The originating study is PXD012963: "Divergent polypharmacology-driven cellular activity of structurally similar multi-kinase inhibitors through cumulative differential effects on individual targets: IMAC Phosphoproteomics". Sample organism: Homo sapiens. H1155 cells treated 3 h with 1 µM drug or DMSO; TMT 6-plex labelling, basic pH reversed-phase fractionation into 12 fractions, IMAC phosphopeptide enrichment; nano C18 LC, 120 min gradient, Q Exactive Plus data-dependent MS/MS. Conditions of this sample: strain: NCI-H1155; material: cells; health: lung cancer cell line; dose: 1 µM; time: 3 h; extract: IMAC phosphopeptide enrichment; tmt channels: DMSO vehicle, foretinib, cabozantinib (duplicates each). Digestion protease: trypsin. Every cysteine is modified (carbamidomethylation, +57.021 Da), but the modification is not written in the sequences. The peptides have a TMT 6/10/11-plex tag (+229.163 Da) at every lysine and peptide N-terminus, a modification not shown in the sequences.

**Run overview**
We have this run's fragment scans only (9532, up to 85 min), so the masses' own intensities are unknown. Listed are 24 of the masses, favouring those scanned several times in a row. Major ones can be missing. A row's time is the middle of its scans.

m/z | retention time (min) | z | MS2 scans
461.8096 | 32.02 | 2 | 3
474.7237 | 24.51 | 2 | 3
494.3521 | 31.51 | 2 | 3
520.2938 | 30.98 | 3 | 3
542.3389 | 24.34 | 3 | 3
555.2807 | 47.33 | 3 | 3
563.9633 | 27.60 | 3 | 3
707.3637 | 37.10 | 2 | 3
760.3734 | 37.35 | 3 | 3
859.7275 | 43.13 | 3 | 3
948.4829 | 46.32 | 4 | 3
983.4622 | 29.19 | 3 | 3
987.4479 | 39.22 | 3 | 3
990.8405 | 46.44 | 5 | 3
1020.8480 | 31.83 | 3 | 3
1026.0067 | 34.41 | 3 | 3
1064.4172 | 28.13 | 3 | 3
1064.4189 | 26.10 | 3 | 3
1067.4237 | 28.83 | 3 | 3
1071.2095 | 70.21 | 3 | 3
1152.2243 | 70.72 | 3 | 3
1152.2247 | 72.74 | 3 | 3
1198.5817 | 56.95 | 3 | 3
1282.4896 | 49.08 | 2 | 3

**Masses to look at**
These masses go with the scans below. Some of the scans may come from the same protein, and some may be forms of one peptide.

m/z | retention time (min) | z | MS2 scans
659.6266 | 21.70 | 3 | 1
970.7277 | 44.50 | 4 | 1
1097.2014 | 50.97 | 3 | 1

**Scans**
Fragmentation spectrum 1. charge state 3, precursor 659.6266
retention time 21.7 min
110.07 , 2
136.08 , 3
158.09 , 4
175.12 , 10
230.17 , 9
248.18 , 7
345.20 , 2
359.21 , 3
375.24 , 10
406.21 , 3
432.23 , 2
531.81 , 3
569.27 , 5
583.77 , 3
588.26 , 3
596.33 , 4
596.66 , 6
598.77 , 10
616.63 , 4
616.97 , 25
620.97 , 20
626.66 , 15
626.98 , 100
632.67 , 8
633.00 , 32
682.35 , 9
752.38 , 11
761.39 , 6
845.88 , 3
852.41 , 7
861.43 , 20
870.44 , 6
Call: DSYS[Phospho]SSRSDLYSSGR picked at isotope +1
P(correct): 25%
Other candidates: DSYSSSRS[Phospho]DLYSSGR picked at isotope +1 20%; DSYSS[Phospho]SRSDLYSSGR picked at isotope +1 20%; DSYSSS[Phospho]RSDLYSSGR picked at isotope +1 20%; something unlisted 15%
From: RNA-binding motif protein, X chromosome (RBMX, P38159)
Marked peaks, taking the likeliest candidate: 136.08 imm. Y, 158.09 y1-NH3, 175.12 y1, 230.17 cleaved tag, 345.20 b1, 406.21 y4, 432.23 b2, 569.27 y5, 598.77 b9-H3PO4(2+), 682.35 y6

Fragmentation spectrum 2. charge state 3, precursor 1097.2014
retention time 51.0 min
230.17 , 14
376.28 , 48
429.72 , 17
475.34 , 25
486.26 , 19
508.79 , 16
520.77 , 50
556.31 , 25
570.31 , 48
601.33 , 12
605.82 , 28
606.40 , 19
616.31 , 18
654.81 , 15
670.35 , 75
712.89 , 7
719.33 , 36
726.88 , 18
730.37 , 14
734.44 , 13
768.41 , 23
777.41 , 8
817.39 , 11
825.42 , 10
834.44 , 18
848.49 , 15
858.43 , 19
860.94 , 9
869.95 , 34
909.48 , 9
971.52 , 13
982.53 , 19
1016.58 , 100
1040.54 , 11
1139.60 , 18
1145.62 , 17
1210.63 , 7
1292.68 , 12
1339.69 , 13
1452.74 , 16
Call: AYHEQLS[Phospho]VAEITNACFEPANQMVK picked at isotope +1
P(correct): 99%
From: Tubulin alpha-1B chain (TUBA1B, P68363) (or a close relative)
Marked peaks: 230.17 cleaved tag, 376.28 y1, 429.72 b5(2+), 475.34 y2, 486.26 b6(2+), 508.79 y7(2+), 520.77 b7-H3PO4(2+), 570.31 b8-H3PO4(2+), 601.33 b3, 605.82 b9-H3PO4(2+), 654.81 b9(2+), 670.35 b10-H3PO4(2+), 719.33 b10(2+), 726.88 b11-H3PO4(2+), 730.37 b4, 734.44 y4, 777.41 b12-H3PO4(2+), 817.39 b12-H2O(2+), 834.44 b13-H3PO4(2+), 848.49 y5, 858.43 b5, 869.95 b14-H3PO4(2+), 971.52 b6, 1016.58 y7, 1040.54 b7-H3PO4, 1139.60 b8-H3PO4, 1145.62 y8, 1210.63 b9-H3PO4, 1292.68 y9, 1339.69 b10-H3PO4

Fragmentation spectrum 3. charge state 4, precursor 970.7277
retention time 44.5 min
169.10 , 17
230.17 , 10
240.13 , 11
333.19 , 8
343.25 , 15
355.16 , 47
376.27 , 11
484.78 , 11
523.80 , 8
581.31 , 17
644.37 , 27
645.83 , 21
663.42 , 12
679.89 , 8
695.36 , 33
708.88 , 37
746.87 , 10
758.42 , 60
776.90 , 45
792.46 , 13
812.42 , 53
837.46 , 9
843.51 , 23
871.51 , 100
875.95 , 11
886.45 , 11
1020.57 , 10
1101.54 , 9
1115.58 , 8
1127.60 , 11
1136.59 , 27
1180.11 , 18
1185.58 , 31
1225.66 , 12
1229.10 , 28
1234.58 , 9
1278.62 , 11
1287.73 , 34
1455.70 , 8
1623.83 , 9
Call: LPSSSGLPAADVSPATAEEPLS[Phospho]PST[Phospho]PTRRPPFTR picked at isotope +1
P(correct): 30%
Other candidates: LPSSSGLPAADVSPATAEEPLS[Phospho]PS[Phospho]TPTRRPPFTR picked at isotope +1 20%; LPSSSGLPAADVSPATAEEPLS[Phospho]PSTPTRRPPFT[Phospho]R picked at isotope +1 15%; LPSSSGLPAADVSPATAEEPLS[Phospho]PSTPT[Phospho]RRPPFTR picked at isotope +1 10%; something unlisted 25%
From: Zinc finger ZZ-type and EF-hand domain-containing protein 1 (ZZEF1, O43149), if the peptide is right
Marked peaks, taking the likeliest candidate: 230.17 cleaved tag, 240.13 internal-PAA, 343.25 b1, 355.16 internal-PAAD, 645.83 y10-H2O(2+), 746.87 y12(2+), 758.42 b6, 843.51 a7, 871.51 b7, 886.45 y15-H3PO4(2+), 1101.54 y19-H3PO4(2+), 1185.58 y21-H3PO4(2+), 1225.66 b11, 1229.10 y22-H3PO4(2+), 1234.58 y21(2+), 1278.62 y23-H3PO4(2+), 1455.70 y27-H3PO4(2+)

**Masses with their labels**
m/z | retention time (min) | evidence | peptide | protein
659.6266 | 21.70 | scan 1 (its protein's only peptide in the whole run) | DSYS[Phospho]SSRSDLYSSGR picked at isotope +1 (site uncertain) | RBMX (rests on one peptide)
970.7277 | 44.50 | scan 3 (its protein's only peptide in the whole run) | LPSSSGLPAADVSPATAEEPLS[Phospho]PST[Phospho]PTRRPPFTR picked at isotope +1 (only a guess) | ZZEF1, if the peptide is right (rests on one peptide)
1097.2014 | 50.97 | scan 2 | AYHEQLS[Phospho]VAEITNACFEPANQMVK picked at isotope +1 | TUBA1B (or a close relative)